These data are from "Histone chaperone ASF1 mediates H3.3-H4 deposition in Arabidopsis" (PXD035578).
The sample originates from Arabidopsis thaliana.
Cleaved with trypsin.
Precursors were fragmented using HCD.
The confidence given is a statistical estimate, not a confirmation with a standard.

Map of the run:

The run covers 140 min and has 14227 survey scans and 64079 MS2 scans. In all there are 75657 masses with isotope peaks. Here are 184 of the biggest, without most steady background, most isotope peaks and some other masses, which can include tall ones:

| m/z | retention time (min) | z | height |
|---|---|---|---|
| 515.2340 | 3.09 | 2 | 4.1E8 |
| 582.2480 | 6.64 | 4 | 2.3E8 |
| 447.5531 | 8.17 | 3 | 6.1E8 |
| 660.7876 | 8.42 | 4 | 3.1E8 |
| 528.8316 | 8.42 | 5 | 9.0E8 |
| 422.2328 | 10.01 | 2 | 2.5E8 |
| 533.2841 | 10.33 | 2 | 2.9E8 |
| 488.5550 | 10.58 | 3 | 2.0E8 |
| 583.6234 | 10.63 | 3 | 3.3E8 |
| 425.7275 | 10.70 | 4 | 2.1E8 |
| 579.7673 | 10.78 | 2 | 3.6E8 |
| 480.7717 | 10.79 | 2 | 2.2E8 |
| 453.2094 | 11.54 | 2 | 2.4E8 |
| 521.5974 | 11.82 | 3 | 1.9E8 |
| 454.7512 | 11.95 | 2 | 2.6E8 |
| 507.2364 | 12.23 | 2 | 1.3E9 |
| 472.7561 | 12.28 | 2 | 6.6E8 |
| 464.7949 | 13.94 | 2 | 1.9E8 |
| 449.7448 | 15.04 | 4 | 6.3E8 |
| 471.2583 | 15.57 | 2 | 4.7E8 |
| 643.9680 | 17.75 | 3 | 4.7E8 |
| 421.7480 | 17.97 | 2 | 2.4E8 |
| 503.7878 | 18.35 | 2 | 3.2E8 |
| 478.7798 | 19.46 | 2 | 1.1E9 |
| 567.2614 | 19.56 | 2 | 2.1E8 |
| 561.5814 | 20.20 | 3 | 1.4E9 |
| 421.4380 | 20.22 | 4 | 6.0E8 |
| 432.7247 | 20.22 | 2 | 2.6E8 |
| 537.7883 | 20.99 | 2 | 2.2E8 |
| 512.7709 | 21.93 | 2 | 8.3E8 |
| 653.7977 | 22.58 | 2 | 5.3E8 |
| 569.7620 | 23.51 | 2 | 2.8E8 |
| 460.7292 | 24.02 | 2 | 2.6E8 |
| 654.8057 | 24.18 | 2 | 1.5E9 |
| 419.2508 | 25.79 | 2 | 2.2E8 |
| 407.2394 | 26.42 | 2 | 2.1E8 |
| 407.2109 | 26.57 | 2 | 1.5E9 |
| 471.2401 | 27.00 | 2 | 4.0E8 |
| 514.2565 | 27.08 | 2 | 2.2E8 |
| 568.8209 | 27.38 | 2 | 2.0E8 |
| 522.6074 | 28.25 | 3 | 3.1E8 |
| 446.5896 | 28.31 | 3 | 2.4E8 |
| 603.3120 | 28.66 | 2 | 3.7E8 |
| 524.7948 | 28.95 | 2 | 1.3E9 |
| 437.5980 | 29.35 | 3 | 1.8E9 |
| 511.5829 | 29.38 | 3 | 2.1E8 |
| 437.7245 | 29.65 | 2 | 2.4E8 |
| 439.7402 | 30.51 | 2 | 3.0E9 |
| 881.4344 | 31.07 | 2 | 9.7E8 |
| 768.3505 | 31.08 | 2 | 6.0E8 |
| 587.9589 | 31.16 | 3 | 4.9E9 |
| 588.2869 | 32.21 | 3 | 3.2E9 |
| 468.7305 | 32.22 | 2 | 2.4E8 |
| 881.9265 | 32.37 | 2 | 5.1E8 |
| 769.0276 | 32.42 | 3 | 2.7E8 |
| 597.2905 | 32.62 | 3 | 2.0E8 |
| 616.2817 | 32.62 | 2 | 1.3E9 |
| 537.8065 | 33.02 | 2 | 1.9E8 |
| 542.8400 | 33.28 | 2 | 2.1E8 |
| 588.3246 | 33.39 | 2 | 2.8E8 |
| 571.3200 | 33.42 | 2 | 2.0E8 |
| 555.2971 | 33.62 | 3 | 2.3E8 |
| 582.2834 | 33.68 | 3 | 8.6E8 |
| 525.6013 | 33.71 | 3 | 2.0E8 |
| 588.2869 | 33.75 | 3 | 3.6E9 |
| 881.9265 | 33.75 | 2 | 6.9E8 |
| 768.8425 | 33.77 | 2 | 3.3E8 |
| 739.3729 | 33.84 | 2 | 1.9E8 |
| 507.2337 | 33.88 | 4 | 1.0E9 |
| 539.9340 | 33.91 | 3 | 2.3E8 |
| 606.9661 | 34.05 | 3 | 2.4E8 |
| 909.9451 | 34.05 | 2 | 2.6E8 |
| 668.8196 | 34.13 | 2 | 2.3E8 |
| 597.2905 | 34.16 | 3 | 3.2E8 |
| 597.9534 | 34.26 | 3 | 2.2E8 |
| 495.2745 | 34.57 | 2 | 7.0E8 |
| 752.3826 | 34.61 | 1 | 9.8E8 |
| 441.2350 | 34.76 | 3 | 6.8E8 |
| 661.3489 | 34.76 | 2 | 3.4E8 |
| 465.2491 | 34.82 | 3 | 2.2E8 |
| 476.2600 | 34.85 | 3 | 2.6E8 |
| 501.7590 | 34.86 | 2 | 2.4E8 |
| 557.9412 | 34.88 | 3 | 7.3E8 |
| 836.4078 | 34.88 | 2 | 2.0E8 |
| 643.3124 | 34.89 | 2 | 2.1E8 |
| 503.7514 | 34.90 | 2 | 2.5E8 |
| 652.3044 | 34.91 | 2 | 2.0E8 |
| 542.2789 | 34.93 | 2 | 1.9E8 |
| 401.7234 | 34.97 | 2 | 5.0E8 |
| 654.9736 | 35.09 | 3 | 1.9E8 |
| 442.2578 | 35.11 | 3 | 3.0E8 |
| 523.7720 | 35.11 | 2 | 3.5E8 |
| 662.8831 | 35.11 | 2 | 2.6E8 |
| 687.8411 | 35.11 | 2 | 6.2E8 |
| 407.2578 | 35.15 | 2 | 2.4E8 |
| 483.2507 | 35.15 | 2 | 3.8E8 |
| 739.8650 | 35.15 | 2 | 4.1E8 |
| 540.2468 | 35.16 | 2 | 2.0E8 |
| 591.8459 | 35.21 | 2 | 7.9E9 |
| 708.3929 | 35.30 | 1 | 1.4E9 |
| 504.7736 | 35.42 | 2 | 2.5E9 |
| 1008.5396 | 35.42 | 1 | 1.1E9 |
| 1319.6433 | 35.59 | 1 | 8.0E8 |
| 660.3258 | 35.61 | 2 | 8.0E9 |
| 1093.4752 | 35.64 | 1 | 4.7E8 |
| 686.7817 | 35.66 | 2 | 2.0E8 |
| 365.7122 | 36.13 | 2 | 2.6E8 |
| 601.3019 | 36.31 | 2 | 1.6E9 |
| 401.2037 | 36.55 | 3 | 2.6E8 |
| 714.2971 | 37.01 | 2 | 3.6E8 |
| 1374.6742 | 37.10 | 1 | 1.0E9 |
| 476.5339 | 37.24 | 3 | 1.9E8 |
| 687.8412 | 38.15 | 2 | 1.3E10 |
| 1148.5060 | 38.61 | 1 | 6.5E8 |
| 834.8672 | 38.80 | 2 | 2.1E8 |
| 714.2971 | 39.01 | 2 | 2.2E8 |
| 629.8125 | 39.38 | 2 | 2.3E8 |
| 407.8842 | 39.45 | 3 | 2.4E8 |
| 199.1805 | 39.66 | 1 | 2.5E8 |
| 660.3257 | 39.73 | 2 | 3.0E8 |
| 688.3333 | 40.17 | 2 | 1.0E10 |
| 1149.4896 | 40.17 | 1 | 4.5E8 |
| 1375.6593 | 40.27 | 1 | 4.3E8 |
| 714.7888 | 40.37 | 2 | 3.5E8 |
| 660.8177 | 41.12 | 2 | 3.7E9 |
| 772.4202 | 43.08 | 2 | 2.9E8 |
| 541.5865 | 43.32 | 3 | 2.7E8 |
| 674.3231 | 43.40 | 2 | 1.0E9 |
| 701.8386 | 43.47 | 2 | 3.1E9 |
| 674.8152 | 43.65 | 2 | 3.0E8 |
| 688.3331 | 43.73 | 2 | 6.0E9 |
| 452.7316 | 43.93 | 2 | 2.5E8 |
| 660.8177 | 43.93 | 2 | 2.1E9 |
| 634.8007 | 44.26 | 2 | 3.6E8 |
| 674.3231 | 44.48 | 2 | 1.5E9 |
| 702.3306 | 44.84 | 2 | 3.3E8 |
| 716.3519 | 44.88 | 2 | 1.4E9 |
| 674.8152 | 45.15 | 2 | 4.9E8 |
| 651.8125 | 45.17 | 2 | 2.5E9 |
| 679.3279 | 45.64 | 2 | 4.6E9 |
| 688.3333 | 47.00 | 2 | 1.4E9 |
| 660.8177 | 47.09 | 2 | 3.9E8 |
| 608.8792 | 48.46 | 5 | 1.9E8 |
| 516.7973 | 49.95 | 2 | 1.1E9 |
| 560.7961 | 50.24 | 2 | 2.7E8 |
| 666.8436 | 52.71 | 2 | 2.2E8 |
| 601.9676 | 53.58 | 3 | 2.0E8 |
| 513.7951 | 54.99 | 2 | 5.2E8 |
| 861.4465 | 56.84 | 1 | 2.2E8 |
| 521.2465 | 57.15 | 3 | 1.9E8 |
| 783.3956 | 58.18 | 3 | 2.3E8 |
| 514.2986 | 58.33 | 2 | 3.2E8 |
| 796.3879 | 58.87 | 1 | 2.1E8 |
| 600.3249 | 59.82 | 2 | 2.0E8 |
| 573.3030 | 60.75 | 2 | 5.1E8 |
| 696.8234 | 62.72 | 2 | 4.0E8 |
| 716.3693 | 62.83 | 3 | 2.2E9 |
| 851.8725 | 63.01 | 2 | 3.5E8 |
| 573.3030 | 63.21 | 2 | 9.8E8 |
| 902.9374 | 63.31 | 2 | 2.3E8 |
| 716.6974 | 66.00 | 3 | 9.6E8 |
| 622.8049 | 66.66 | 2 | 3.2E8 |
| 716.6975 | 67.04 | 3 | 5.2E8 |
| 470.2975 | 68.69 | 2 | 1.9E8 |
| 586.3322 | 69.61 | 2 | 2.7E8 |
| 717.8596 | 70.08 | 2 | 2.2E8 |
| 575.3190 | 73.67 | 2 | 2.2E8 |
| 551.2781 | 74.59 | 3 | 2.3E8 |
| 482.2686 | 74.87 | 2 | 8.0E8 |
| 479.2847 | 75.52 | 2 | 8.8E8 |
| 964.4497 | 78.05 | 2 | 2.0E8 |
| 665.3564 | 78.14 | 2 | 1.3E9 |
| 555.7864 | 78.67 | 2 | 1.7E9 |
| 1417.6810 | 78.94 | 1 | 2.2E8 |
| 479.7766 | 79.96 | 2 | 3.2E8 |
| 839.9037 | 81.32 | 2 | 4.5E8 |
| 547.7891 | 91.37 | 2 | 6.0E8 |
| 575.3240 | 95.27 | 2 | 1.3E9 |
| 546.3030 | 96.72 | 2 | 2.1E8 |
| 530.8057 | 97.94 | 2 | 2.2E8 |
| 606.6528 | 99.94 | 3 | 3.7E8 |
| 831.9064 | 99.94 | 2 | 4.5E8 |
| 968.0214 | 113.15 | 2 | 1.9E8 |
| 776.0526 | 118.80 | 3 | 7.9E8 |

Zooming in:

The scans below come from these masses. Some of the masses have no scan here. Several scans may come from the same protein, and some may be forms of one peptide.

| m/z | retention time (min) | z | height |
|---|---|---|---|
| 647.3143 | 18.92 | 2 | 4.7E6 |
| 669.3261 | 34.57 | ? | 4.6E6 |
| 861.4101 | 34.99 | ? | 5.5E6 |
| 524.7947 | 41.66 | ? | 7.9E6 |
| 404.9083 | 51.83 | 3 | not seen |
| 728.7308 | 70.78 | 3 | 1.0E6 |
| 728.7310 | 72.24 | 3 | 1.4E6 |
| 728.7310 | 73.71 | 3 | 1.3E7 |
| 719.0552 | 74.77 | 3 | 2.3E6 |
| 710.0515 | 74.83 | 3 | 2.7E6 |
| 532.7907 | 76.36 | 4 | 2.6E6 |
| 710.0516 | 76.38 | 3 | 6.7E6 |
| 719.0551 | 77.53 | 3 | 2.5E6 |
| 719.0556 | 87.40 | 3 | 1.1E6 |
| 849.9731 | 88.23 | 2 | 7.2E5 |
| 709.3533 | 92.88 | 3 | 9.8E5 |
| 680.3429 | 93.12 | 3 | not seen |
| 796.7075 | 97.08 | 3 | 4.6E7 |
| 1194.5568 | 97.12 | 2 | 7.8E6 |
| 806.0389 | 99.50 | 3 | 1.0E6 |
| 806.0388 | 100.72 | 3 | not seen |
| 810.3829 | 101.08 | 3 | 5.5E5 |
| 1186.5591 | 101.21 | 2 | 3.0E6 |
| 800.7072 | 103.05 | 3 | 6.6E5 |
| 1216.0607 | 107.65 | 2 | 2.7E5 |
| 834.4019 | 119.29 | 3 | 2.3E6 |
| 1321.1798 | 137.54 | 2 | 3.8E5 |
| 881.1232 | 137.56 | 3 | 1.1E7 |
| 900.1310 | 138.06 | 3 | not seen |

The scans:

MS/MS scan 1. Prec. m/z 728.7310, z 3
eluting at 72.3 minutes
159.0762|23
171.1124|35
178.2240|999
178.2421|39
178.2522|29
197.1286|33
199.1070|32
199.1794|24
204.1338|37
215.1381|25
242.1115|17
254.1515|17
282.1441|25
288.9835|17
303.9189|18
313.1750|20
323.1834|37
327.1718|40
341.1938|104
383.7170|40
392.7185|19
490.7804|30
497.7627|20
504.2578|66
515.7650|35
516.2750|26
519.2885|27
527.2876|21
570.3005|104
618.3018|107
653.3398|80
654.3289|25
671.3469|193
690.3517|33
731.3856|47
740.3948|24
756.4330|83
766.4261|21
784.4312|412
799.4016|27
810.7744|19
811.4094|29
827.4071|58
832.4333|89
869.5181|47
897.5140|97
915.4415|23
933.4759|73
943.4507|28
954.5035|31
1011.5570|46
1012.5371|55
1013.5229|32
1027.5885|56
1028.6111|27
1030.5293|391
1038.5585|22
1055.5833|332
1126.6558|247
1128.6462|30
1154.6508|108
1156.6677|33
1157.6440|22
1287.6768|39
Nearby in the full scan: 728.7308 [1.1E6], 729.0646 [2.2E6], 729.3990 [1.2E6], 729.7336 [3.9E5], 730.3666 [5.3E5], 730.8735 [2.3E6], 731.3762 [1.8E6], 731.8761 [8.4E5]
Likeliest peptide: RALNDTIITGVPTTINYH[Carbamidomethyl]K
Match confidence: 45%
Alternatives: RALNDTIITGVPTTINYHK[Carbamidomethyl], 30%
These differ only in where the modification sits.
Source protein: Biotin carboxylase, chloroplastic (CAC2, O04983), if the peptide is right
Fragment annotation, taking the likeliest candidate: 159.0762 -> internal TG, 171.1124 -> internal PT-28, 197.1286 -> internal VP, 199.1070 -> internal PT, 215.1381 -> internal TI, 254.1515 -> internal GVP, 323.1834 -> y2-18, 327.1718 -> b6-18(2+), 341.1938 -> y2, 383.7170 -> b7-18(2+), 392.7185 -> b7(2+), 490.7804 -> b9-18(2+), 504.2578 -> y3, 515.7650 -> y8(2+), 519.2885 -> b10-18(2+), 570.3005 -> b5, 618.3018 -> y4, 653.3398 -> b6-18, 654.3289 -> b6-17, 671.3469 -> b6, 731.3856 -> y5, 756.4330 -> a7, 766.4261 -> b7-18, 784.4312 -> b7, 832.4333 -> y6, 869.5181 -> a8, 897.5140 -> b8, 933.4759 -> y7, 1027.5885 -> a10, 1030.5293 -> y8, 1038.5585 -> b10-17, 1055.5833 -> b10, 1126.6558 -> a11, 1154.6508 -> b11, 1287.6768 -> y11

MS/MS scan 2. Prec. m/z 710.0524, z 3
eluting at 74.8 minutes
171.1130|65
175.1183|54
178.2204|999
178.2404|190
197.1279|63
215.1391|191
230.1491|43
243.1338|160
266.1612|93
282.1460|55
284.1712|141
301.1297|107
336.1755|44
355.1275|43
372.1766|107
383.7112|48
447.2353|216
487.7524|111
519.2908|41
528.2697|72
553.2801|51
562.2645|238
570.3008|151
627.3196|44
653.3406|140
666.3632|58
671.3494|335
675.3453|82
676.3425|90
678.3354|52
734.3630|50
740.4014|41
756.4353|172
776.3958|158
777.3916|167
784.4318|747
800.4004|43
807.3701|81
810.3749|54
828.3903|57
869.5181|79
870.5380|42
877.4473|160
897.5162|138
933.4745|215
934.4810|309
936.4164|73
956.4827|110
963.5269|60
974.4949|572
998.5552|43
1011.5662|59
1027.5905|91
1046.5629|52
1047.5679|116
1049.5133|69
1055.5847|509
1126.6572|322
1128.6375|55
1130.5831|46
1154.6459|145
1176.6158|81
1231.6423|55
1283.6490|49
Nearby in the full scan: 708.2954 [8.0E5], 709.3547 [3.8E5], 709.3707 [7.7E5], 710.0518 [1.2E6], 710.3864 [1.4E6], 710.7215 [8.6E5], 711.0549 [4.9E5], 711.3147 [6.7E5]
Likeliest peptide: RALNDTIITGVPTTIN[Deamidated]YHK
Match confidence: 99%
Alternatives: none close
Source protein: Biotin carboxylase, chloroplastic (CAC2, O04983)
Fragment annotation: 197.1279 -> internal VP, 215.1391 -> internal TI, 266.1612 -> y2-18, 284.1712 -> y2, 301.1297 -> internal YH, 336.1755 -> b6(2+), 383.7112 -> b7-18(2+), 447.2353 -> y3, 487.7524 -> y8(2+), 519.2908 -> b10-18(2+), 528.2697 -> internal PTTIN[Deamidated], 553.2801 -> b5-17, 562.2645 -> y4, 570.3008 -> b5, 653.3406 -> b6-18, 671.3494 -> b6, 675.3453 -> y5, 756.4353 -> a7, 776.3958 -> y6, 784.4318 -> b7, 869.5181 -> a8, 877.4473 -> y7, 897.5162 -> b8, 956.4827 -> y8-18, 974.4949 -> y8, 998.5552 -> b9, 1027.5905 -> a10, 1055.5847 -> b10, 1126.6572 -> a11, 1130.5831 -> y10, 1154.6459 -> b11, 1231.6423 -> y11

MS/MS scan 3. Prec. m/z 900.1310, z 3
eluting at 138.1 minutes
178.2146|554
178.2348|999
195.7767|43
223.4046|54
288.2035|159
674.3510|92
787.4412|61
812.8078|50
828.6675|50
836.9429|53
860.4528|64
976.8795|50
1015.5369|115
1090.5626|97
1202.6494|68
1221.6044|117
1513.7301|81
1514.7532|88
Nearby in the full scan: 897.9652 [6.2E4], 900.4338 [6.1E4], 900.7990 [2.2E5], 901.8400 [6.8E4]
Likeliest peptide: [Carbamidomethyl]-IQVEHPVTEMIYSVDLIEEQIR
Match confidence: 30%
Alternatives: IQVEH[Carbamidomethyl]PVTEMIYSVDLIEEQIR, 5%
These differ only in where the modification sits.
Source protein: Biotin carboxylase, chloroplastic (CAC2, O04983), if the peptide is right
Fragment annotation, taking the likeliest candidate: 288.2035 -> y2, 674.3510 -> y5, 787.4412 -> y6, 860.4528 -> b7, 1015.5369 -> y8, 1090.5626 -> b9, 1221.6044 -> b10

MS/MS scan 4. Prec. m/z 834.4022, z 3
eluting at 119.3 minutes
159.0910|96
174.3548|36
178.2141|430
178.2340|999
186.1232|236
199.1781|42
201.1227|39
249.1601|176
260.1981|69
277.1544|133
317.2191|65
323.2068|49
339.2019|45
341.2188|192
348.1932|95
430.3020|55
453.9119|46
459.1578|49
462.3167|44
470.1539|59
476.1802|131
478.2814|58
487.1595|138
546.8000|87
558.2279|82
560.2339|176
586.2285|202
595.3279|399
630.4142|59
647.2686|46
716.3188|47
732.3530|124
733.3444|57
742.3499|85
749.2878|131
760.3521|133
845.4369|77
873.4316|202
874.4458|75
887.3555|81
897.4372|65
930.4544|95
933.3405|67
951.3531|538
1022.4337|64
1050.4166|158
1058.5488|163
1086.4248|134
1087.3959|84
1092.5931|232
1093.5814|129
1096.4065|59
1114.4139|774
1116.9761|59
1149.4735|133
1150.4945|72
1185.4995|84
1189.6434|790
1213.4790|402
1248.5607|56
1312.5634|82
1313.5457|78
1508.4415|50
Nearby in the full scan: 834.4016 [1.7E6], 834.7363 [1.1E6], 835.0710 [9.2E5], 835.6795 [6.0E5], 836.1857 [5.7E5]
Likeliest peptide: M[Oxidation]DSHVYSDYVVPPSYDSLLGKL
Match confidence: 99%
Alternatives: none close
Source protein: Biotin carboxylase, chloroplastic (CAC2, O04983)
Fragment annotation: 186.1232 -> internal GK, 201.1227 -> internal SL, 260.1981 -> y2, 317.2191 -> y3, 430.3020 -> y4, 476.1802 -> b8(2+), 487.1595 -> b4, 546.8000 -> y10(2+), 560.2339 -> internal PPSYD, 586.2285 -> b5, 595.3279 -> y11(2+), 630.4142 -> y6, 647.2686 -> internal PPSYDS, 749.2878 -> b6, 887.3555 -> b8-64, 933.3405 -> b8-18, 951.3531 -> b8, 1050.4166 -> b9-64, 1086.4248 -> a9, 1092.5931 -> y10, 1096.4065 -> b9-18, 1114.4139 -> b9, 1189.6434 -> y11, 1213.4790 -> b10, 1248.5607 -> b11-64, 1312.5634 -> b11

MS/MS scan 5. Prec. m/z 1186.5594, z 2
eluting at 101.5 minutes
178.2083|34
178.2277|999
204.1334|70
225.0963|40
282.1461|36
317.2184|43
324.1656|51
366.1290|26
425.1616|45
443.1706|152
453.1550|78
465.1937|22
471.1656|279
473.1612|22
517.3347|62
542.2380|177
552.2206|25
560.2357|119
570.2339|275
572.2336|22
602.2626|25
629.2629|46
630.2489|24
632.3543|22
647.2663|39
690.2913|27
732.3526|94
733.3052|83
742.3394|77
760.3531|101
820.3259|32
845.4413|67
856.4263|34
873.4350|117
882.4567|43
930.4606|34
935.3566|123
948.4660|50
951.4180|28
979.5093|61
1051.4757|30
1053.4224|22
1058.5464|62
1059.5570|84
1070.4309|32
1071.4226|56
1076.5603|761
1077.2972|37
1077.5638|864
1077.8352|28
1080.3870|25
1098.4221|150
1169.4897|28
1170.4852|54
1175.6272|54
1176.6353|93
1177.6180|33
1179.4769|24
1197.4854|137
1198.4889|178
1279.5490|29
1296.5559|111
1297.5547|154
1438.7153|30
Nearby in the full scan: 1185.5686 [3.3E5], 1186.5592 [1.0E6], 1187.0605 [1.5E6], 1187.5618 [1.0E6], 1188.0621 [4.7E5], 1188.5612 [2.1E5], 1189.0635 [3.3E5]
Likeliest peptide: MDSHVYSDYVVPPSYDSLLGK
Match confidence: 99%
Alternatives: none close
Source protein: Biotin carboxylase, chloroplastic (CAC2, O04983)
Fragment annotation: 204.1334 -> y2, 282.1461 -> internal PPS, 317.2184 -> y3, 324.1656 -> internal SHV, 366.1290 -> internal YSD, 443.1706 -> a4, 453.1550 -> b4-18, 471.1656 -> b4, 517.3347 -> y5, 542.2380 -> a5, 552.2206 -> b5-18, 560.2357 -> internal PPSYD, 570.2339 -> b5, 647.2663 -> internal PPSYDS, 820.3259 -> b7, 882.4567 -> y8, 935.3566 -> b8, 979.5093 -> y9, 1058.5464 -> y10-18, 1070.4309 -> a9, 1076.5603 -> y10, 1077.5638 -> y10+i, 1098.4221 -> b9, 1169.4897 -> a10, 1175.6272 -> y11, 1179.4769 -> b10-18, 1197.4854 -> b10, 1198.4889 -> b10+i, 1296.5559 -> b11, 1297.5547 -> b11+i

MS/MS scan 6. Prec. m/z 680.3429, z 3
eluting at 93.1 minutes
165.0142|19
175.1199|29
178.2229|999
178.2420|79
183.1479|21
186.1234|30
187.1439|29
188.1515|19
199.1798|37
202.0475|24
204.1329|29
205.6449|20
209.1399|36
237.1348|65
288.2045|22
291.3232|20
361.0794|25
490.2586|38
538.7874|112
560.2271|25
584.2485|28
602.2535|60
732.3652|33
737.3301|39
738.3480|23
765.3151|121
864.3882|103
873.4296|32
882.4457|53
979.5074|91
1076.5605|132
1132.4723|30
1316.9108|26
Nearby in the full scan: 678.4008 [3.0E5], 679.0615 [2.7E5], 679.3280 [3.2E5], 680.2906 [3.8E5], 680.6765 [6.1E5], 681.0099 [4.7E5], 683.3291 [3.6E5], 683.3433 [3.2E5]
Compared with scan 5, this peptide measures about 333.10 Da lighter. The peaks in common include scan 5's y2, y8, y9 and y10. Moved by the same mass: scan 5's b5 to 237.1348 (b2 here), b8 to 602.2535 (b5 here), b9 to 765.3151 (b6 here), b10 to 864.3882 (b7 here).
Likeliest peptide: HVYSDYVVPPSYDSLLGK
Match confidence: 90%
Alternatives: none close
Source protein: Biotin carboxylase, chloroplastic (CAC2, O04983)
Fragment annotation: 186.1234 -> y2-18, 204.1329 -> y2, 209.1399 -> a2, 237.1348 -> b2, 490.2586 -> y9(2+), 538.7874 -> y10(2+), 584.2485 -> b5-18, 602.2535 -> b5, 765.3151 -> b6, 864.3882 -> b7, 882.4457 -> y8, 979.5074 -> y9, 1076.5605 -> y10

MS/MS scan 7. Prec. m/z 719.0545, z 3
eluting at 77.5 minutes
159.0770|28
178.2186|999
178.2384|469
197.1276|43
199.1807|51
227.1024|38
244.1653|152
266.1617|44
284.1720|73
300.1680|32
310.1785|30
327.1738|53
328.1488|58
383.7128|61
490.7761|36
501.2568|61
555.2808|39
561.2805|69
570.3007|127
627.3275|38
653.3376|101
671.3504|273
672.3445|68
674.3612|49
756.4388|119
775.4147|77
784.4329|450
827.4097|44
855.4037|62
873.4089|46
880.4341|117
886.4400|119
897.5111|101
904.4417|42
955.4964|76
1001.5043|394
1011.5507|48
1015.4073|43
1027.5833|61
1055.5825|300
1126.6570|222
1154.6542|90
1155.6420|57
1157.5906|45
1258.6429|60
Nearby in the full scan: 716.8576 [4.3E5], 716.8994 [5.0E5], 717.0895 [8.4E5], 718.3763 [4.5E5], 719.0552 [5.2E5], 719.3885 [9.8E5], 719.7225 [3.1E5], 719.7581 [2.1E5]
Against scan 2, this peptide measures about 27.01 Da heavier. The peaks in common include that scan's b5, b6, b7, b8, b10, b11 and y2. Shifted by that mass, divided by the ion's charge: scan 2's y7 to 904.4417, y8 to 1001.5043, y8(2+) to 501.2568, y10 to 1157.5906, y11 to 1258.6429.
Likeliest peptide: RALNDTIITGVPT[Formyl]TINYHK
Match confidence: 80%
Alternatives: RALNDTIITGVPTT[Formyl]INYHK, 10%
These differ only in where the modification sits.
Source protein: Biotin carboxylase, chloroplastic (CAC2, O04983)
Fragment annotation, taking the likeliest candidate: 159.0770 -> internal TG, 197.1276 -> internal VP, 227.1024 -> internal PT[Formyl], 266.1617 -> y2-18, 284.1720 -> y2, 327.1738 -> b6-18(2+), 328.1488 -> internal PT[Formyl]T, 383.7128 -> b7-18(2+), 490.7761 -> b9-18(2+), 501.2568 -> y8(2+), 555.2808 -> internal PT[Formyl]TIN, 561.2805 -> y4, 570.3007 -> b5, 653.3376 -> b6-18, 671.3504 -> b6, 674.3612 -> y5, 756.4388 -> a7, 775.4147 -> y6, 784.4329 -> b7, 886.4400 -> y7-18, 897.5111 -> b8, 904.4417 -> y7, 955.4964 -> y17-18(2+), 1001.5043 -> y8, 1055.5825 -> b10, 1126.6570 -> a11, 1154.6542 -> b11, 1157.5906 -> y10, 1258.6429 -> y11

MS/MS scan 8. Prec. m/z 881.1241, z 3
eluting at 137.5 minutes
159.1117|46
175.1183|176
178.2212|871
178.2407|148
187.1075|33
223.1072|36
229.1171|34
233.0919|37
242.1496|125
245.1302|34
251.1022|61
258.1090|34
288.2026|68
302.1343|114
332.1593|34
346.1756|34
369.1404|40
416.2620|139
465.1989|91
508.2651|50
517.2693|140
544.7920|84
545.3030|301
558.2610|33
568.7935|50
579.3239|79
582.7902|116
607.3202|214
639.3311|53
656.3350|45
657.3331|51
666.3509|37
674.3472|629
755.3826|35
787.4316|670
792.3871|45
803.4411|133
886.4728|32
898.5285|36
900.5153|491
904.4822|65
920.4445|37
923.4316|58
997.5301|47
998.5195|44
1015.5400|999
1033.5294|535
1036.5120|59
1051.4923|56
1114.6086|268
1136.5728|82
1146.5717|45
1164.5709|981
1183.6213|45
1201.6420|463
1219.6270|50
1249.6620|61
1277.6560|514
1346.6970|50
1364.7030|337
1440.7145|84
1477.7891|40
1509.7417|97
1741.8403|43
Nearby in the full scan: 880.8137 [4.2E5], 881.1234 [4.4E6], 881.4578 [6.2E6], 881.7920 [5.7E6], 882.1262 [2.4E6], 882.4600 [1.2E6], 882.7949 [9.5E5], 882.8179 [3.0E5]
Likeliest peptide: IQVEHPVTEMIYSVDLIEEQIR
Match confidence: 99%
Alternatives: none close
Source protein: Biotin carboxylase, chloroplastic (CAC2, O04983)
Fragment annotation: 159.1117 -> internal SV-28, 175.1183 -> y1, 187.1075 -> internal SV, 223.1072 -> internal YS-28, 229.1171 -> internal VE, 233.0919 -> internal YS-18, 242.1496 -> b2, 245.1302 -> internal MI, 251.1022 -> internal YS, 258.1090 -> internal EQ, 288.2026 -> y2, 302.1343 -> internal SVD, 416.2620 -> y3, 465.1989 -> internal YSVD, 517.2693 -> b9(2+), 545.3030 -> y4, 558.2610 -> internal PVTEM, 579.3239 -> a5, 582.7902 -> b10(2+), 607.3202 -> b5, 639.3311 -> b11(2+), 656.3350 -> y5-18, 674.3472 -> y5, 787.4316 -> y6, 803.4411 -> b7, 886.4728 -> b8-18, 900.5153 -> y7, 904.4822 -> b8, 997.5301 -> y8-18, 998.5195 -> y8-17, 1015.5400 -> y8, 1033.5294 -> b9, 1114.6086 -> y9, 1136.5728 -> a10, 1164.5709 -> b10, 1183.6213 -> y10-18, 1201.6420 -> y10, 1249.6620 -> a11, 1277.6560 -> b11, 1346.6970 -> y11-18, 1364.7030 -> y11, 1440.7145 -> b12, 1477.7891 -> y12, 1509.7417 -> b13-18, 1741.8403 -> b15

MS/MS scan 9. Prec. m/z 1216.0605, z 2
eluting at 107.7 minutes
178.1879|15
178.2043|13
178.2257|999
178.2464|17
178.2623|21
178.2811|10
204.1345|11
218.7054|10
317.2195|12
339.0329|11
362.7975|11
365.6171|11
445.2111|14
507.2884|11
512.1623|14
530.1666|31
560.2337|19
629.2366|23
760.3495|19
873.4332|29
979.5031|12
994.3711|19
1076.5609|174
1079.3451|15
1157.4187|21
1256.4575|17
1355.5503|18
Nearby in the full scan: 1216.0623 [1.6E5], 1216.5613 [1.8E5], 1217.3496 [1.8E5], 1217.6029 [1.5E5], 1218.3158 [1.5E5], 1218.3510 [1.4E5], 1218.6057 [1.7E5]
Likeliest peptide: [Carbamyl]-M[Oxidation]DSHVYSDYVVPPSYDSLLGK
Match confidence: 35%
Alternatives: none close
Source protein: Biotin carboxylase, chloroplastic (CAC2, O04983), if the peptide is right
Fragment annotation: 204.1345 -> y2, 317.2195 -> y3, 445.2111 -> internal PPSY, 512.1623 -> b4-18, 530.1666 -> b4, 560.2337 -> internal PPSYD, 629.2366 -> b5, 979.5031 -> y9, 994.3711 -> b8, 1076.5609 -> y10, 1157.4187 -> b9, 1355.5503 -> b11

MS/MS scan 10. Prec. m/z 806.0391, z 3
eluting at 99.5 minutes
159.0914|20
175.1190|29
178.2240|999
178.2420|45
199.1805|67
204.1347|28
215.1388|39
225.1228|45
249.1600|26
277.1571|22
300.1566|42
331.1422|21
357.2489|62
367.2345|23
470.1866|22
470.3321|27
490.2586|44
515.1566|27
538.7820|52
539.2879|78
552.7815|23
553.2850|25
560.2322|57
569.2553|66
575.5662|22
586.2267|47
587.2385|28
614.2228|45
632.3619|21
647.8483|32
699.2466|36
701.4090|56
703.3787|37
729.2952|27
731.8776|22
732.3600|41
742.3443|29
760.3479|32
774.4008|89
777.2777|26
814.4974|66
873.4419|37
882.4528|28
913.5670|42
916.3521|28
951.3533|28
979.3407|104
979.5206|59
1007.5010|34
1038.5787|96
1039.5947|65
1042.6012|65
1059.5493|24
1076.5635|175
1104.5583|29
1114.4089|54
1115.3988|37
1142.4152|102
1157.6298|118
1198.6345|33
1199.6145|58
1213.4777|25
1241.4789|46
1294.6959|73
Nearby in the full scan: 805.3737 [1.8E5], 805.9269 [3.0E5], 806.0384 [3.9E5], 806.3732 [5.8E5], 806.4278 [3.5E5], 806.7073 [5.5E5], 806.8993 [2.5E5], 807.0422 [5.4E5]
Likeliest peptide: M[Oxidation]DS[Formyl]HVYSDYVVPPSYDSLLGK
Match confidence: 45%
Alternatives: [Formyl]-M[Oxidation]DSHVYSDYVVPPSYDSLLGK, 40%
These differ only in where the modification sits.
Source protein: Biotin carboxylase, chloroplastic (CAC2, O04983)
Fragment annotation, taking the likeliest candidate: 204.1347 -> y2, 490.2586 -> y9(2+), 515.1566 -> b4, 538.7820 -> y10(2+), 560.2322 -> internal PPSYD, 586.2267 -> a5, 614.2228 -> b5, 632.3619 -> y6, 777.2777 -> b6, 882.4528 -> y8, 951.3533 -> a8, 979.3407 -> b8, 979.5206 -> y9, 1059.5493 -> y10-17, 1076.5635 -> y10, 1114.4089 -> a9, 1142.4152 -> b9, 1157.6298 -> y11-18, 1213.4777 -> a10, 1241.4789 -> b10

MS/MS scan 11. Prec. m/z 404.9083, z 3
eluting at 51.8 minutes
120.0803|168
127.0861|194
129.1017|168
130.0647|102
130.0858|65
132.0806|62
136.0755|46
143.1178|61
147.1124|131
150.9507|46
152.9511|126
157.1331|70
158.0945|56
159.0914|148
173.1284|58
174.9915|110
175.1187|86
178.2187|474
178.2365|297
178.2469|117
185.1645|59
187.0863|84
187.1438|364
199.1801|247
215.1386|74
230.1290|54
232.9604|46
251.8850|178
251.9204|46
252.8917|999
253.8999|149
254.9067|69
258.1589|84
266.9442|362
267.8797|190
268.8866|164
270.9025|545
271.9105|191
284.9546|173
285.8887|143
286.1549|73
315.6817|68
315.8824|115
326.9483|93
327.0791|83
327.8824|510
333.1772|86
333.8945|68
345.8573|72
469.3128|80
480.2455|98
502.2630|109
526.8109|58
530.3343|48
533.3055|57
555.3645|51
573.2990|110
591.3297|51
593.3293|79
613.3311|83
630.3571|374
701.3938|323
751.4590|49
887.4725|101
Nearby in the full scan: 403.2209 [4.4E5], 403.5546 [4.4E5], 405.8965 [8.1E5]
Likeliest peptide: LIVWAPTREK
Match confidence: 99%
Alternatives: none close
Source protein: Biotin carboxylase, chloroplastic (CAC2, O04983)
Fragment annotation: 129.1017 -> y1-18, 130.0858 -> y1-17, 147.1124 -> y1, 159.0914 -> imm W, 199.1801 -> a2, 315.6817 -> y5(2+), 533.3055 -> y4, 613.3311 -> y5-17, 630.3571 -> y5, 701.3938 -> y6, 887.4725 -> y7

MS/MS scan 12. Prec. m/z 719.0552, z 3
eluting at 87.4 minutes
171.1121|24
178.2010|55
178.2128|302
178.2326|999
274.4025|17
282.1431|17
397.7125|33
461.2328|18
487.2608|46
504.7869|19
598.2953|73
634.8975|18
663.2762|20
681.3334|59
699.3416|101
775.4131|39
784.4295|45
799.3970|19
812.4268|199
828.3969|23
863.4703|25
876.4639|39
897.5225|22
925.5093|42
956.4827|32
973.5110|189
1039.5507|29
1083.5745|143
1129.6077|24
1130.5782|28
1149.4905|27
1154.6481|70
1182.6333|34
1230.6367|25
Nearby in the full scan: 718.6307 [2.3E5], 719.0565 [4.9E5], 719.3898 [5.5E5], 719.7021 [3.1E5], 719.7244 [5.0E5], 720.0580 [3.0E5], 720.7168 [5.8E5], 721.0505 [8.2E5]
Likeliest peptide: [Formyl]-RALNDTIITGVPTTINYHK
Match confidence: 80%
Alternatives: none close
Source protein: Biotin carboxylase, chloroplastic (CAC2, O04983), if the peptide is right
Fragment annotation: 397.7125 -> b7-18(2+), 487.2608 -> y8(2+), 504.7869 -> b9-18(2+), 598.2953 -> b5, 681.3334 -> b6-18, 699.3416 -> b6, 775.4131 -> y6, 784.4295 -> a7, 812.4268 -> b7, 876.4639 -> y7, 925.5093 -> b8, 956.4827 -> y8-17, 973.5110 -> y8, 1083.5745 -> b10, 1129.6077 -> y10, 1154.6481 -> a11, 1182.6333 -> b11, 1230.6367 -> y11

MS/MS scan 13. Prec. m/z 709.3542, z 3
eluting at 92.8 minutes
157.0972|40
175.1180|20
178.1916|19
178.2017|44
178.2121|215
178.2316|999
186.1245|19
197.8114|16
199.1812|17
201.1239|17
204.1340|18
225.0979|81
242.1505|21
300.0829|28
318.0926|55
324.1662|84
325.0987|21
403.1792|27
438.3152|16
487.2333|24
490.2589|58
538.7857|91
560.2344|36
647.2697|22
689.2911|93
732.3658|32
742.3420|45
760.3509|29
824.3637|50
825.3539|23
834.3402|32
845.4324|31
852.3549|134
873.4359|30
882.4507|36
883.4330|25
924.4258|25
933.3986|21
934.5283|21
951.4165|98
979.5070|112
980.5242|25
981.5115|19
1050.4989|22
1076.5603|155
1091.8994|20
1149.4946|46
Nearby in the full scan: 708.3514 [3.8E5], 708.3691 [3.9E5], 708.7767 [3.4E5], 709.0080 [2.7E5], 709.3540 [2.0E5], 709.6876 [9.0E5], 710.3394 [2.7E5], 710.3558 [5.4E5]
Relative to scan 6, this peptide measures about 87.03 Da heavier. Recurring here: scan 6's y2, y8, y9, y9(2+), y10 and y10(2+). Shifted by that mass: scan 6's b2 to 324.1662 (b3 here), b5 to 689.2911 (b6 here), b6 to 852.3549 (b7 here), b7 to 951.4165 (b8 here).
Likeliest peptide: SHVYSDYVVPPSYDSLLGK
Match confidence: 99%
Alternatives: none close
Source protein: Biotin carboxylase, chloroplastic (CAC2, O04983)
Fragment annotation: 186.1245 -> y2-18, 204.1340 -> y2, 225.0979 -> b2, 324.1662 -> b3, 487.2333 -> b4, 490.2589 -> y9(2+), 538.7857 -> y10(2+), 560.2344 -> internal PPSYD, 647.2697 -> internal PPSYDS, 689.2911 -> b6, 834.3402 -> b7-18, 852.3549 -> b7, 882.4507 -> y8, 933.3986 -> b8-18, 951.4165 -> b8, 979.5070 -> y9, 1050.4989 -> b9, 1076.5603 -> y10

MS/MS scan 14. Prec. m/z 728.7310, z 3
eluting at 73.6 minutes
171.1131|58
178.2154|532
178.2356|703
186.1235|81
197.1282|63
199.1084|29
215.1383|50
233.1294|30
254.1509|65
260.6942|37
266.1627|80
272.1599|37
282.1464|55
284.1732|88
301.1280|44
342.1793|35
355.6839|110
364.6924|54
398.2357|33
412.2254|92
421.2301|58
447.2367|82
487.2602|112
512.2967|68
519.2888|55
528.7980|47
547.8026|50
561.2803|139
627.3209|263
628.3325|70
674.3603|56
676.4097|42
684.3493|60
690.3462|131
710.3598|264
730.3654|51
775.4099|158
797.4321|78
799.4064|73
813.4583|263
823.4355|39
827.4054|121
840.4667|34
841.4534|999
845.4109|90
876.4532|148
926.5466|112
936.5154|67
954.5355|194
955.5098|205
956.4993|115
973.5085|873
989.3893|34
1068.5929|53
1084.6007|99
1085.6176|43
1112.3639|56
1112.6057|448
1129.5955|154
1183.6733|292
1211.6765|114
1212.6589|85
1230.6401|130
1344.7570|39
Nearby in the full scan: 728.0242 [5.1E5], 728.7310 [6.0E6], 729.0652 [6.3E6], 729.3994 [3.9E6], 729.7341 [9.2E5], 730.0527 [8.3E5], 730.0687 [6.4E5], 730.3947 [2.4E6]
Likeliest peptide: [Carbamidomethyl]-RALNDTIITGVPTTINYHK
Match confidence: 70%
Alternatives: none close
Source protein: Biotin carboxylase, chloroplastic (CAC2, O04983), if the peptide is right
Fragment annotation: 171.1131 -> internal PT-28, 197.1282 -> internal VP, 199.1084 -> internal PT, 215.1383 -> internal TI, 254.1509 -> internal GVP, 266.1627 -> y2-18, 272.1599 -> internal ITG, 284.1732 -> y2, 301.1280 -> internal YH, 355.6839 -> b6-18(2+), 364.6924 -> b6(2+), 412.2254 -> b7-18(2+), 421.2301 -> b7(2+), 447.2367 -> y3, 487.2602 -> y8(2+), 512.2967 -> b4, 519.2888 -> b9-18(2+), 547.8026 -> b10-18(2+), 561.2803 -> y4, 627.3209 -> b5, 674.3603 -> y5, 690.3462 -> internal PTTINY, 710.3598 -> b6-18, 775.4099 -> y6, 813.4583 -> a7, 823.4355 -> b7-18, 841.4534 -> b7, 876.4532 -> y7, 926.5466 -> a8, 936.5154 -> b8-18, 954.5355 -> b8, 955.5098 -> y8-18, 956.4993 -> y8-17, 973.5085 -> y8, 1112.6057 -> b10, 1129.5955 -> y10, 1183.6733 -> a11, 1211.6765 -> b11, 1212.6589 -> y11-18, 1230.6401 -> y11

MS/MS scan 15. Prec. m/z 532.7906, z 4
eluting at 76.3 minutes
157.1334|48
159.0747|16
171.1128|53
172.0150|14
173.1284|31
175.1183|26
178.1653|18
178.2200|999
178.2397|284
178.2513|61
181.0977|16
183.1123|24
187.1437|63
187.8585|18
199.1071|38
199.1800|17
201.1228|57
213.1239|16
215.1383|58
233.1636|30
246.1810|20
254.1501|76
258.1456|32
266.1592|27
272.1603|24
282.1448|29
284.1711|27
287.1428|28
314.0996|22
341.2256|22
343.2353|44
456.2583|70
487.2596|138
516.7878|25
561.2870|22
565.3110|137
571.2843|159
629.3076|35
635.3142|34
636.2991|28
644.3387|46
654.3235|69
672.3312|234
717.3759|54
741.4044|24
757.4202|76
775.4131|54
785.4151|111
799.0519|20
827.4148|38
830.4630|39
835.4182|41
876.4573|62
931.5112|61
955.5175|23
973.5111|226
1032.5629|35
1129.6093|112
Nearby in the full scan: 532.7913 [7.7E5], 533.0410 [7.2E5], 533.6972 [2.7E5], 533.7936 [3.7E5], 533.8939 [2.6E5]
Likeliest peptide: RALN[Deamidated]DTIITGVPTTINYHK
Match confidence: 98%
Alternatives: none close
Source protein: Biotin carboxylase, chloroplastic (CAC2, O04983)
Fragment annotation: 254.1501 -> internal GVP, 258.1456 -> internal TGV, 266.1592 -> y2-18, 272.1603 -> internal ITG, 284.1711 -> y2, 341.2256 -> b3, 456.2583 -> b4, 487.2596 -> y8(2+), 561.2870 -> y4, 565.3110 -> y10(2+), 571.2843 -> b5, 644.3387 -> a6, 654.3235 -> b6-18, 672.3312 -> b6, 757.4202 -> a7, 775.4131 -> y6, 785.4151 -> b7, 876.4573 -> y7, 973.5111 -> y8, 1129.6093 -> y10

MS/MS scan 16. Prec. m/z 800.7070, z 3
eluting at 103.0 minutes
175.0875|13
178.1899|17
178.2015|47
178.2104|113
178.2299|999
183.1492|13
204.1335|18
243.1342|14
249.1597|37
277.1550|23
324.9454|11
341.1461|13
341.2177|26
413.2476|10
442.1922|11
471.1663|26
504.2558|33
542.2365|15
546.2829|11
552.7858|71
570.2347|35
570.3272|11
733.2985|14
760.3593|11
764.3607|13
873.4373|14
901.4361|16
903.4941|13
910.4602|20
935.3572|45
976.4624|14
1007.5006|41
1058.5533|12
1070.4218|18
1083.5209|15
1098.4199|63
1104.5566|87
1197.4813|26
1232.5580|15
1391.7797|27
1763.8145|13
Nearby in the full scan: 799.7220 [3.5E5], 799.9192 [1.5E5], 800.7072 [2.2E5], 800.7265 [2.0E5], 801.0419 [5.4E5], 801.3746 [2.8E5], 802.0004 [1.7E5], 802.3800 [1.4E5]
Likeliest peptide: MDSHVYSDYVVPPS[Formyl]YDSLLGK
Match confidence: 45%
Alternatives: MDSHVYSDYVVPPSYDS[Formyl]LLGK, 45%
These differ only in where the modification sits.
Source protein: Biotin carboxylase, chloroplastic (CAC2, O04983)
Fragment annotation, taking the likeliest candidate: 204.1335 -> y2, 471.1663 -> b4, 504.2558 -> y9(2+), 542.2365 -> a5, 552.7858 -> y10(2+), 570.2347 -> b5, 733.2985 -> b6, 910.4602 -> y8, 935.3572 -> b8, 1007.5006 -> y9, 1070.4218 -> a9, 1098.4199 -> b9, 1104.5566 -> y10, 1197.4813 -> b10

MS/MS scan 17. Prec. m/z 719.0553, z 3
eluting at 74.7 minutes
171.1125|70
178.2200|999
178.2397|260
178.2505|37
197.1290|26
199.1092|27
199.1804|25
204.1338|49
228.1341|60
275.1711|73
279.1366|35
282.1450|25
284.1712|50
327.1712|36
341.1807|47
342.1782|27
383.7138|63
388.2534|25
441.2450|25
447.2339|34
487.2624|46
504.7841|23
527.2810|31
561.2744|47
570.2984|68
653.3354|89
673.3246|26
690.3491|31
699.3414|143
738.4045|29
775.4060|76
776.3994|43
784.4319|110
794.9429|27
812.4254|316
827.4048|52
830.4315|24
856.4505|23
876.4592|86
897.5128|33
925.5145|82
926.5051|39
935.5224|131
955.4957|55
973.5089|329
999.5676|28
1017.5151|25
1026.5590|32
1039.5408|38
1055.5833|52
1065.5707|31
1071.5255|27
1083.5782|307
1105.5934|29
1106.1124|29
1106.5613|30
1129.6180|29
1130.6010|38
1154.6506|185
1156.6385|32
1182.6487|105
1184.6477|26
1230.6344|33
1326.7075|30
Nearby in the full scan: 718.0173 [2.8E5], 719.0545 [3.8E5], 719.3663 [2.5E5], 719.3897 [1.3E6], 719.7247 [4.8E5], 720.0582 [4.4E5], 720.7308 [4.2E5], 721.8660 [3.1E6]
Relative to scan 2, this peptide measures about 27.01 Da heavier. The peaks in common include scan 2's b5, y2 and y3.
Likeliest peptide: RALNDT[Formyl]IITGVPTTINYHK
Match confidence: 80%
Alternatives: none close
Source protein: Biotin carboxylase, chloroplastic (CAC2, O04983), if the peptide is right
Fragment annotation: 171.1125 -> internal PT-28, 197.1290 -> internal VP, 199.1092 -> internal PT, 228.1341 -> internal LN, 284.1712 -> y2, 447.2339 -> y3, 487.2624 -> y8(2+), 527.2810 -> internal PTTIN, 561.2744 -> y4, 570.2984 -> b5, 690.3491 -> internal PTTINY, 699.3414 -> b6, 775.4060 -> y6, 784.4319 -> y14-18(2+), 812.4254 -> b7, 876.4592 -> y7, 897.5128 -> a8, 925.5145 -> b8, 955.4957 -> y8-18, 973.5089 -> y8, 1026.5590 -> b9, 1055.5833 -> a10, 1065.5707 -> b10-18, 1083.5782 -> b10, 1154.6506 -> a11, 1182.6487 -> b11, 1230.6344 -> y11, 1326.7075 -> y12-17

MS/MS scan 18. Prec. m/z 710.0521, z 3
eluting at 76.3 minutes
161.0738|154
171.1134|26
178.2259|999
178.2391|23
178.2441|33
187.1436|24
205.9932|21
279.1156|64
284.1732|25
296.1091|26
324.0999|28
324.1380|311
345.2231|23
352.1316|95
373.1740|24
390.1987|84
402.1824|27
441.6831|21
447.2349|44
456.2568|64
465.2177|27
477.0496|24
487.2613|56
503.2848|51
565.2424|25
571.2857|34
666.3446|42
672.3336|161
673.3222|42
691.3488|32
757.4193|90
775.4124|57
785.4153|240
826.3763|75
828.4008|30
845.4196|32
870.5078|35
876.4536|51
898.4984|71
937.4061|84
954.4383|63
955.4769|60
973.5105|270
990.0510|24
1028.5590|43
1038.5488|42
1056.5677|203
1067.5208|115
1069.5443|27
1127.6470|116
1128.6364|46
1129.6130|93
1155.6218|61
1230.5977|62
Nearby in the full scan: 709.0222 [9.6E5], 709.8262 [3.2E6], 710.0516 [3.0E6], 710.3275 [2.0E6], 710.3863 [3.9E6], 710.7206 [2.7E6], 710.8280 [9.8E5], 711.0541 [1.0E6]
Same neutral mass as scan 15, at another charge and at about the same time. The peaks in common include that scan's b6, b7, y2, y6, y7, y8, y8(2+) and y10.
Likeliest peptide: RALN[Deamidated]DTIITGVPTTINYHK
Match confidence: 95%
Alternatives: none close
Source protein: Biotin carboxylase, chloroplastic (CAC2, O04983)
Fragment annotation: 284.1732 -> y2, 447.2349 -> y3, 456.2568 -> b4, 487.2613 -> y8(2+), 571.2857 -> b5, 672.3336 -> b6, 757.4193 -> a7, 775.4124 -> y6, 785.4153 -> b7, 870.5078 -> a8, 876.4536 -> y7, 898.4984 -> b8, 973.5105 -> y8, 1038.5488 -> b10-18, 1056.5677 -> b10, 1127.6470 -> a11, 1129.6130 -> y10, 1155.6218 -> b11

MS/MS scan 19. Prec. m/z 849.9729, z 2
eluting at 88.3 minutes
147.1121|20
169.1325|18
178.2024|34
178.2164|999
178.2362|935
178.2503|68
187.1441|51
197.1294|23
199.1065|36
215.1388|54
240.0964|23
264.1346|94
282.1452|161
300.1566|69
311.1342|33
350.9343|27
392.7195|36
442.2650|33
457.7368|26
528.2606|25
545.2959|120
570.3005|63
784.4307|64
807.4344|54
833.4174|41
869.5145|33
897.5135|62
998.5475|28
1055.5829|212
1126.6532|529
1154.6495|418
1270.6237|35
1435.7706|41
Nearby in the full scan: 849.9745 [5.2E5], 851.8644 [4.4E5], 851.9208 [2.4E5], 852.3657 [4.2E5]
Against scan 2, the neutral mass is about 429.20 Da lighter. Shared peaks include scan 2's b5, b7, b8, b10 and b11. Moved by the same mass: that scan's y8 to 545.2959 (y5 here).
Likeliest peptide: RALNDTIITGVPTTIN
Match confidence: 90%
Alternatives: none close
Source protein: Biotin carboxylase, chloroplastic (CAC2, O04983)
Fragment annotation: 282.1452 -> internal PTT-18, 300.1566 -> internal PTT, 528.2606 -> y5-17, 545.2959 -> y5, 570.3005 -> b5, 784.4307 -> b7, 869.5145 -> a8, 897.5135 -> b8, 1055.5829 -> b10, 1126.6532 -> a11, 1154.6495 -> b11

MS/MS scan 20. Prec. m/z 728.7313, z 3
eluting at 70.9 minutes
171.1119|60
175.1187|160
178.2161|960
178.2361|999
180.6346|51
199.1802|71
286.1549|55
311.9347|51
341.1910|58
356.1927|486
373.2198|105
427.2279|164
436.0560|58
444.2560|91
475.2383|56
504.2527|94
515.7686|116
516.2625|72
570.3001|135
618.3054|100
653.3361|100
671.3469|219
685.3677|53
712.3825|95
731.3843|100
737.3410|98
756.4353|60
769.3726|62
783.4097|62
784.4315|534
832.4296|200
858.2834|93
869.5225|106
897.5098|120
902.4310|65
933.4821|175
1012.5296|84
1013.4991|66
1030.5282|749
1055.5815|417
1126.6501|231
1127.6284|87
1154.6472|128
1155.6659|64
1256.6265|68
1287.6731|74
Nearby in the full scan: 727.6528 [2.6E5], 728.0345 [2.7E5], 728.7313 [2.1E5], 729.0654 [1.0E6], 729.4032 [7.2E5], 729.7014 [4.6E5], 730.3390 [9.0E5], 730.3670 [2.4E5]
Against scan 2, the neutral mass is about 56.04 Da heavier. Recurring here: scan 2's b5, b6, b7, b8, b10 and b11. Shifted by that mass: scan 2's y4 to 618.3054, y5 to 731.3843, y6 to 832.4296, y7 to 933.4821, y8 to 1030.5282.
Likeliest peptide: RALNDTIITGVPTTINYH[Carbamidomethyl]K
Match confidence: 70%
Alternatives: none close
Source protein: Biotin carboxylase, chloroplastic (CAC2, O04983), if the peptide is right
Fragment annotation: 341.1910 -> y2, 504.2527 -> y3, 515.7686 -> y8(2+), 570.3001 -> b5, 618.3054 -> y4, 653.3361 -> b6-18, 671.3469 -> b6, 731.3843 -> y5, 756.4353 -> a7, 784.4315 -> b7, 832.4296 -> y6, 869.5225 -> a8, 897.5098 -> b8, 933.4821 -> y7, 1012.5296 -> y8-18, 1013.4991 -> y8-17, 1030.5282 -> y8, 1055.5815 -> b10, 1126.6501 -> a11, 1154.6472 -> b11, 1287.6731 -> y11

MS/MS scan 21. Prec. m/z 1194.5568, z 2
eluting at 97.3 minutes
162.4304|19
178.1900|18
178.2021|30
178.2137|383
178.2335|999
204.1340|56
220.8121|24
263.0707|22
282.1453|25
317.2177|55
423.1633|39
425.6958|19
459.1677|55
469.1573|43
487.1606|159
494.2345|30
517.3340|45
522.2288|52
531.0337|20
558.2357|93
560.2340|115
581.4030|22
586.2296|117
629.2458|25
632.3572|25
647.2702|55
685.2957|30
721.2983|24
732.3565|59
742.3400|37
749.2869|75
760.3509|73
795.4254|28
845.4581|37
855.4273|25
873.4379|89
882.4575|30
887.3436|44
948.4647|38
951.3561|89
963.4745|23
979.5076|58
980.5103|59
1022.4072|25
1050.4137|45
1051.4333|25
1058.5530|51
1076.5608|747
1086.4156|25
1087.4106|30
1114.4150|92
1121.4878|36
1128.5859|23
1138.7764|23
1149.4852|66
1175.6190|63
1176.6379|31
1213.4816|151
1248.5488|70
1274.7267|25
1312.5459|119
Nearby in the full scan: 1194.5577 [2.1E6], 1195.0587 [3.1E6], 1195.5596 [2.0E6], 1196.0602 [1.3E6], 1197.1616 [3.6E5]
Against scan 5, the neutral mass is about 15.99 Da heavier. The peaks in common include that scan's y2, y3, y5, y8, y9, y10 and y11. Moved by the same mass: scan 5's b4 to 487.1606, b5 to 586.2296, b8 to 951.3561, b9 to 1114.4150, b10 to 1213.4816.
Likeliest peptide: M[Oxidation]DSHVYSDYVVPPSYDSLLGK
Match confidence: 99%
Alternatives: none close
Source protein: Biotin carboxylase, chloroplastic (CAC2, O04983)
Fragment annotation: 204.1340 -> y2, 263.0707 -> b2, 282.1453 -> internal PPS, 317.2177 -> y3, 423.1633 -> b4-64, 459.1677 -> a4, 487.1606 -> b4, 517.3340 -> y5, 522.2288 -> b5-64, 558.2357 -> a5, 560.2340 -> internal PPSYD, 586.2296 -> b5, 632.3572 -> y6, 647.2702 -> internal PPSYDS, 685.2957 -> b6-64, 721.2983 -> a6, 749.2869 -> b6, 795.4254 -> y7, 882.4575 -> y8, 951.3561 -> b8, 979.5076 -> y9, 980.5103 -> y9+i, 1050.4137 -> b9-64, 1058.5530 -> y10-18, 1076.5608 -> y10, 1086.4156 -> a9, 1087.4106 -> a9+i, 1114.4150 -> b9, 1121.4878 -> b20(2+), 1149.4852 -> b10-64, 1175.6190 -> y11, 1213.4816 -> b10, 1248.5488 -> b11-64, 1312.5459 -> b11

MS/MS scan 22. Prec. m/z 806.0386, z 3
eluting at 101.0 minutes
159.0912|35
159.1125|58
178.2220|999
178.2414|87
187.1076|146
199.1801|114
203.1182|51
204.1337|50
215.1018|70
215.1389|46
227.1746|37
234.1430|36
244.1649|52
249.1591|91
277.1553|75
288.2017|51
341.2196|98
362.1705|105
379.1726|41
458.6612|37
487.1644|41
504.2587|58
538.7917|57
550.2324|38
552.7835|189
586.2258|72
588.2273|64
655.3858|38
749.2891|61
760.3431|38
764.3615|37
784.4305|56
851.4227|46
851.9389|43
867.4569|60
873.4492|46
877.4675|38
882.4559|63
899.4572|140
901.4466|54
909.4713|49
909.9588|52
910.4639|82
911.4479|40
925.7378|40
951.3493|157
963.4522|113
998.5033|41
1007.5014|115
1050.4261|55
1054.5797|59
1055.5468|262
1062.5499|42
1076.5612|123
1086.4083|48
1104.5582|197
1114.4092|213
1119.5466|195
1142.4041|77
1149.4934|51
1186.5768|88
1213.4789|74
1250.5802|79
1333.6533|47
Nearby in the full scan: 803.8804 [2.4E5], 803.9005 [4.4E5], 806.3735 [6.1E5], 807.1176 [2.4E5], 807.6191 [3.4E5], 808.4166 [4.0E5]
Likeliest peptide: M[Oxidation]DSHVYSDYVVPPS[Formyl]YDSLLGK
Match confidence: 40%
Alternatives: M[Oxidation]DSHVYSDYVVPPSYDS[Formyl]LLGK, 40%
These differ only in where the modification sits.
Source protein: Biotin carboxylase, chloroplastic (CAC2, O04983), if the peptide is right
Fragment annotation, taking the likeliest candidate: 159.1125 -> y3(2+), 187.1076 -> y2-17, 204.1337 -> y2, 487.1644 -> b4, 504.2587 -> y9(2+), 552.7835 -> y10(2+), 586.2258 -> b5, 588.2273 -> internal PPS[Formyl]YD, 749.2891 -> b6, 910.4639 -> y8, 951.3493 -> b8, 1007.5014 -> y9, 1104.5582 -> y10, 1114.4092 -> b9, 1186.5768 -> y11-17, 1213.4789 -> b10

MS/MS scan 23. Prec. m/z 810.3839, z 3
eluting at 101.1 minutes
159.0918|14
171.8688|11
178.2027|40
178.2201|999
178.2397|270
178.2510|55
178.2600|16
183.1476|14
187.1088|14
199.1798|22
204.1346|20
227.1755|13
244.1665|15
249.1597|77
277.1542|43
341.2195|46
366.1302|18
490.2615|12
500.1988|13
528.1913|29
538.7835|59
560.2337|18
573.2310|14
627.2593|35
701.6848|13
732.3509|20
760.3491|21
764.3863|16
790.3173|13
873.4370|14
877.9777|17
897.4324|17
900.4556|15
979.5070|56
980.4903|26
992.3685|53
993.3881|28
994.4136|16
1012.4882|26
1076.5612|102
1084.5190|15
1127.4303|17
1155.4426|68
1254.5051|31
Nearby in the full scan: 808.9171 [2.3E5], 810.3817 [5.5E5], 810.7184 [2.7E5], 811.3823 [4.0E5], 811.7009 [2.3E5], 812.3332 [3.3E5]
Likeliest peptide: [Carbamidomethyl]-MDSHVYSDYVVPPSYDSLLGK
Match confidence: 30%
Alternatives: MDSH[Carbamidomethyl]VYSDYVVPPSYDSLLGK, 5%
These differ only in where the modification sits.
Source protein: Biotin carboxylase, chloroplastic (CAC2, O04983), if the peptide is right
Fragment annotation, taking the likeliest candidate: 187.1088 -> y2-17, 204.1346 -> y2, 366.1302 -> internal YSD, 490.2615 -> y9(2+), 528.1913 -> b4, 538.7835 -> y10(2+), 560.2337 -> internal PPSYD, 627.2593 -> b5, 790.3173 -> b6, 979.5070 -> y9, 992.3685 -> b8, 1076.5612 -> y10, 1155.4426 -> b9, 1254.5051 -> b10

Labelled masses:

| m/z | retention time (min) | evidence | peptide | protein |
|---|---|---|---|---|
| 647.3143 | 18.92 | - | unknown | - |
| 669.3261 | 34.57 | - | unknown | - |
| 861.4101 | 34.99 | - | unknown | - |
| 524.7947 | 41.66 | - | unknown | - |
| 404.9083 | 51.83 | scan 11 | LIVWAPTREK | CAC2 |
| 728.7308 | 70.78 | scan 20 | RALNDTIITGVPTTINYH[Carbamidomethyl]K (uncertain) | CAC2, if the peptide is right |
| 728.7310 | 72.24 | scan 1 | RALNDTIITGVPTTINYH[Carbamidomethyl]K (only a guess) | CAC2, if the peptide is right |
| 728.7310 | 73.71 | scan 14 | [Carbamidomethyl]-RALNDTIITGVPTTINYHK (uncertain) | CAC2, if the peptide is right |
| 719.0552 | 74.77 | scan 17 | RALNDT[Formyl]IITGVPTTINYHK (uncertain) | CAC2, if the peptide is right |
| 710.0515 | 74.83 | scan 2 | RALNDTIITGVPTTIN[Deamidated]YHK | CAC2 |
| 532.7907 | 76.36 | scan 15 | RALN[Deamidated]DTIITGVPTTINYHK | CAC2 |
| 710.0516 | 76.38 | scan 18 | RALN[Deamidated]DTIITGVPTTINYHK | CAC2 |
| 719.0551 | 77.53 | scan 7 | RALNDTIITGVPT[Formyl]TINYHK (site uncertain) | CAC2 |
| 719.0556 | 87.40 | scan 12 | [Formyl]-RALNDTIITGVPTTINYHK (uncertain) | CAC2, if the peptide is right |
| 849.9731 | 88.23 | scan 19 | RALNDTIITGVPTTIN | CAC2 |
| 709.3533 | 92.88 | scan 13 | SHVYSDYVVPPSYDSLLGK | CAC2 |
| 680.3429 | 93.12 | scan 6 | HVYSDYVVPPSYDSLLGK | CAC2 |
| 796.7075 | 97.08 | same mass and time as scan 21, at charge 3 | M[Oxidation]DSHVYSDYVVPPSYDSLLGK | CAC2 |
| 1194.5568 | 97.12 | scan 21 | M[Oxidation]DSHVYSDYVVPPSYDSLLGK | CAC2 |
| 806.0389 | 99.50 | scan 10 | M[Oxidation]DS[Formyl]HVYSDYVVPPSYDSLLGK (site uncertain) | CAC2 |
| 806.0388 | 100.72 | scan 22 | M[Oxidation]DSHVYSDYVVPPS[Formyl]YDSLLGK (only a guess) | CAC2, if the peptide is right |
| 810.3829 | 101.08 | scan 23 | [Carbamidomethyl]-MDSHVYSDYVVPPSYDSLLGK (only a guess) | CAC2, if the peptide is right |
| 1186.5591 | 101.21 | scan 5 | MDSHVYSDYVVPPSYDSLLGK | CAC2 |
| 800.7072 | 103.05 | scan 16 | MDSHVYSDYVVPPS[Formyl]YDSLLGK (site uncertain) | CAC2 |
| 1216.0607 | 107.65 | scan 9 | [Carbamyl]-M[Oxidation]DSHVYSDYVVPPSYDSLLGK (only a guess) | CAC2, if the peptide is right |
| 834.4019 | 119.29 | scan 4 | M[Oxidation]DSHVYSDYVVPPSYDSLLGKL | CAC2 |
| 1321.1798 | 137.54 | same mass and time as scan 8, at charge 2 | IQVEHPVTEMIYSVDLIEEQIR | CAC2 |
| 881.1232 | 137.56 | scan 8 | IQVEHPVTEMIYSVDLIEEQIR | CAC2 |
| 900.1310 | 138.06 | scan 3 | [Carbamidomethyl]-IQVEHPVTEMIYSVDLIEEQIR (only a guess) | CAC2, if the peptide is right |

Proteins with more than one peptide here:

- Scans 2, 4, 5, 6, 7, 8, 10, 11, 13, 15, 16, 18, 19 and 21: 8 peptides of Biotin carboxylase, chloroplastic (CAC2, O04983). These scans cover residues 365-386, 440-470 and 477-495 of its 537 residues. Scans 1, 3, 9, 12, 14, 17, 20, 22 and 23 may belong here too.